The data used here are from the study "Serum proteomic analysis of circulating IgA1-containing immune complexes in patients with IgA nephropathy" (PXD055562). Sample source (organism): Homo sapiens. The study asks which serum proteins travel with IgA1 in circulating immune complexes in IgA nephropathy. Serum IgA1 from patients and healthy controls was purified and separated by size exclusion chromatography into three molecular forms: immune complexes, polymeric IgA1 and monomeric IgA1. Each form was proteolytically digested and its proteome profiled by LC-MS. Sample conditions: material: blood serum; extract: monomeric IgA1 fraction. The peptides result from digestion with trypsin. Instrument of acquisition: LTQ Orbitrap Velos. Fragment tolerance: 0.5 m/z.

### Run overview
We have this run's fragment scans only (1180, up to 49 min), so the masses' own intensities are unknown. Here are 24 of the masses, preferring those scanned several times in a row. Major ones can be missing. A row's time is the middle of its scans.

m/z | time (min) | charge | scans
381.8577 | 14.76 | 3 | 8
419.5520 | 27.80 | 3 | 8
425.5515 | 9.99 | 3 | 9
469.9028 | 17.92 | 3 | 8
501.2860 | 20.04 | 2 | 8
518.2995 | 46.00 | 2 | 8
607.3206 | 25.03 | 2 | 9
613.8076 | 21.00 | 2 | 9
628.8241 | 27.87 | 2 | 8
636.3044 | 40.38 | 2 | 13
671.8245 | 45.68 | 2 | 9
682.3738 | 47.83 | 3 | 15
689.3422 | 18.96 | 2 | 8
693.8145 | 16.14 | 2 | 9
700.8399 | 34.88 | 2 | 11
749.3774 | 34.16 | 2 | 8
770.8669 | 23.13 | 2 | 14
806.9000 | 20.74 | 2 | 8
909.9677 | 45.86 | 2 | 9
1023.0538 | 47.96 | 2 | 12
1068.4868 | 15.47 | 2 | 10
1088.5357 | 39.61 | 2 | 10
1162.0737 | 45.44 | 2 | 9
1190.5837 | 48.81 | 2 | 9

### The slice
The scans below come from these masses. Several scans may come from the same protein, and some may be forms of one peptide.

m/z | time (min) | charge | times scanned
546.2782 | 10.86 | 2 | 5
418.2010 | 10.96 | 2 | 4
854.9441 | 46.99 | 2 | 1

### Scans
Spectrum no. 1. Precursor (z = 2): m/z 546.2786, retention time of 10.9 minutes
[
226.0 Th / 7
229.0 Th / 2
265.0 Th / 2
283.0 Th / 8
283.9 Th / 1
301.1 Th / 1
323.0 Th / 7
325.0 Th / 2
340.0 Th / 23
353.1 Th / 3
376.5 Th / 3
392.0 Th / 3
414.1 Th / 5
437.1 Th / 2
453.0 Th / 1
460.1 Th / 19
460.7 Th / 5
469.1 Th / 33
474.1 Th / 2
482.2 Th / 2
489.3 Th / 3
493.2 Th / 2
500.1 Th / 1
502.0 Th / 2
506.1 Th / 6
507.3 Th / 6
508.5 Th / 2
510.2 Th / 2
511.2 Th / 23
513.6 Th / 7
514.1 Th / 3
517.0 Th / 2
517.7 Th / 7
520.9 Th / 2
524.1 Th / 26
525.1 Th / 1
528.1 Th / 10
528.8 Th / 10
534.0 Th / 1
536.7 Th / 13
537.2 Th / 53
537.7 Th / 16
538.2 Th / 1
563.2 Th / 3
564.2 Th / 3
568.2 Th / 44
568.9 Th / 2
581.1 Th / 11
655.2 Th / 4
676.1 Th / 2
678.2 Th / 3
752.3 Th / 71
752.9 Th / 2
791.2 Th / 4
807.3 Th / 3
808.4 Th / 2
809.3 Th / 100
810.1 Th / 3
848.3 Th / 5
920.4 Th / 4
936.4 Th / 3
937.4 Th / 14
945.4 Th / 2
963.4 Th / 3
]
Best hit: GPQGPPGPAGEK, probability 0.99
From: Collagen alpha-1(V) chain (COL5A1, P20908) (or a close relative)
Peak labels:
283.0  b3+
323.0  b4-NH3+
340.0  b4+
460.1  y10-H2O++
469.1  y10++
517.7  y11++
537.2  precursor-H2O++
563.2  a7+
655.2  y7+
752.3  y8+
791.2  y9-H2O+
809.3  y9+
920.4  y10-NH3+
937.4  y10+
945.4  b11+

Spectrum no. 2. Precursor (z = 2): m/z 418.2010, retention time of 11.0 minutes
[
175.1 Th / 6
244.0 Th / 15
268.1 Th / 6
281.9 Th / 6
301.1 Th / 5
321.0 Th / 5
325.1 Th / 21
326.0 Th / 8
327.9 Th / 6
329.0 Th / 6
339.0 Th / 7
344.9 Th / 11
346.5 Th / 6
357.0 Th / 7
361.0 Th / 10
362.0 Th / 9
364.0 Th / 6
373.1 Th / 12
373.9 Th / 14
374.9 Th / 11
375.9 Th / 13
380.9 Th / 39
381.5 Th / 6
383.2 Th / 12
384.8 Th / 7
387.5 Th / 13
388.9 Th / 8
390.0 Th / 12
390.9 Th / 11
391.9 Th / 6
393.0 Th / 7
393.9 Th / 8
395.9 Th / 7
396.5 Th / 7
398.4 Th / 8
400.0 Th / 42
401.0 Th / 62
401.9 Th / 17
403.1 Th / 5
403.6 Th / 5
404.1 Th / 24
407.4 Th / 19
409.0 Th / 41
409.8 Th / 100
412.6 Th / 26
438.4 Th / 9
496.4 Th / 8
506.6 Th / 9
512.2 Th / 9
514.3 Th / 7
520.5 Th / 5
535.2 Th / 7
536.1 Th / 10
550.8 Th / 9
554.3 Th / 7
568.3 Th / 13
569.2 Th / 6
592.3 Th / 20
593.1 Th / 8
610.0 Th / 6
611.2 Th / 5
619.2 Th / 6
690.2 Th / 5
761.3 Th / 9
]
Best hit: GEPGPPGPAG, probability 0.40
From: Collagen alpha-1(I) chain (COL1A1, P02452) (or a close relative), if the peptide is right
Peak labels:
244.0  y3+
301.1  y4+
398.4  y5+
409.0  precursor-H2O++
535.2  b6+
592.3  b7+
593.1  b7+ iso1

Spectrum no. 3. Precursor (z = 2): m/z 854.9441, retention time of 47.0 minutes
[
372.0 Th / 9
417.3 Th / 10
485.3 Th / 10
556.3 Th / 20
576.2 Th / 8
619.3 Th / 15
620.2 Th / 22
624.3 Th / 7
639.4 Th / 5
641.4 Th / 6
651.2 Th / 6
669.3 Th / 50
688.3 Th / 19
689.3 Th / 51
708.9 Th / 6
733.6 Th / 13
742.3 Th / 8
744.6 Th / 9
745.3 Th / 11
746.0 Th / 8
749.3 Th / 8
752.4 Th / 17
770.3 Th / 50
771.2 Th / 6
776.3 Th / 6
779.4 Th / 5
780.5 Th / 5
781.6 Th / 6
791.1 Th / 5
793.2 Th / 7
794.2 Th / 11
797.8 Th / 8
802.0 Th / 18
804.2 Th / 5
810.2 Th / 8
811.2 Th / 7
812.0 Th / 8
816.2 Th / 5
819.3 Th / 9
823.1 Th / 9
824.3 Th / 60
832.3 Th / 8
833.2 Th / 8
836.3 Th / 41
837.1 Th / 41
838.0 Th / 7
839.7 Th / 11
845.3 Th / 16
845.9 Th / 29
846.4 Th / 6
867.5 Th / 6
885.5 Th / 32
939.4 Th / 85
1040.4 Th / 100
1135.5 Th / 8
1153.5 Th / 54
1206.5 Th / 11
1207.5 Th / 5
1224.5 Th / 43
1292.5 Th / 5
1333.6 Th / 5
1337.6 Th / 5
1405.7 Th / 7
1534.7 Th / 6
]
Best hit: NVSAAIPSSIHGSANQR, probability 0.20 / RTGGLFGQVDNFLER, probability 0.10
Different peptides fit this precursor.
From: V-set and transmembrane domain-containing protein 2A (VSTM2A, Q8TAG5), if the peptide is right
Peak labels for the leading candidate:
372.0  b4+
417.3  y3+
485.3  y9++
556.3  b6+
669.3  y13++
752.4  y7-NH3+
845.9  precursor-H2O++
1135.5  y11-H2O+
1153.5  y11+
1292.5  b14+
1337.6  y13+
1534.7  b16+

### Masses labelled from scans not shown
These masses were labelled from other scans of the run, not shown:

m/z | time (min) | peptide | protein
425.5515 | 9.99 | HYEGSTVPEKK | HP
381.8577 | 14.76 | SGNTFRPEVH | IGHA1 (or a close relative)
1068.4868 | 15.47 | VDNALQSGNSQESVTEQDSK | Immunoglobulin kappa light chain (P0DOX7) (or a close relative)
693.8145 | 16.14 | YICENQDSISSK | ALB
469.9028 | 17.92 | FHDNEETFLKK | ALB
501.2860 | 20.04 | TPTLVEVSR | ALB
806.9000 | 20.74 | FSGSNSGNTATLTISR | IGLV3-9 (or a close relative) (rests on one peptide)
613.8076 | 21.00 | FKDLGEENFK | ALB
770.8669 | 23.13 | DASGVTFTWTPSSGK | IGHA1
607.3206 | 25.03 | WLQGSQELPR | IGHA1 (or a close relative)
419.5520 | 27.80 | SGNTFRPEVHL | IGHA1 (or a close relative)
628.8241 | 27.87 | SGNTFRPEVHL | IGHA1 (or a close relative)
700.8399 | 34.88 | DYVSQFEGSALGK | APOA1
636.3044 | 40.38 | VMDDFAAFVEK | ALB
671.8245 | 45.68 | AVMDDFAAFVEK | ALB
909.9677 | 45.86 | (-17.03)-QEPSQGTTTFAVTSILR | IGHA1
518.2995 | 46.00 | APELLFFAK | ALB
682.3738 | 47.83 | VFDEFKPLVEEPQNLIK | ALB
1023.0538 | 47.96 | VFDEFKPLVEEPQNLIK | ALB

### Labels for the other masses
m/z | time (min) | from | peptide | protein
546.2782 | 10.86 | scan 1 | GPQGPPGPAGEK | COL5A1 (or a close relative)
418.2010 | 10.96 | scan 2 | GEPGPPGPAG (only a guess) | COL1A1 (or a close relative), if the peptide is right
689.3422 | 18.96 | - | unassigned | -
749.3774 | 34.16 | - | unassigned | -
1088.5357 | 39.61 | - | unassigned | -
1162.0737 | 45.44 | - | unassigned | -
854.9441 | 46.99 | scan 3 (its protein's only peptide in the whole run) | NVSAAIPSSIHGSANQR (only a guess) | VSTM2A, if the peptide is right (rests on one peptide)
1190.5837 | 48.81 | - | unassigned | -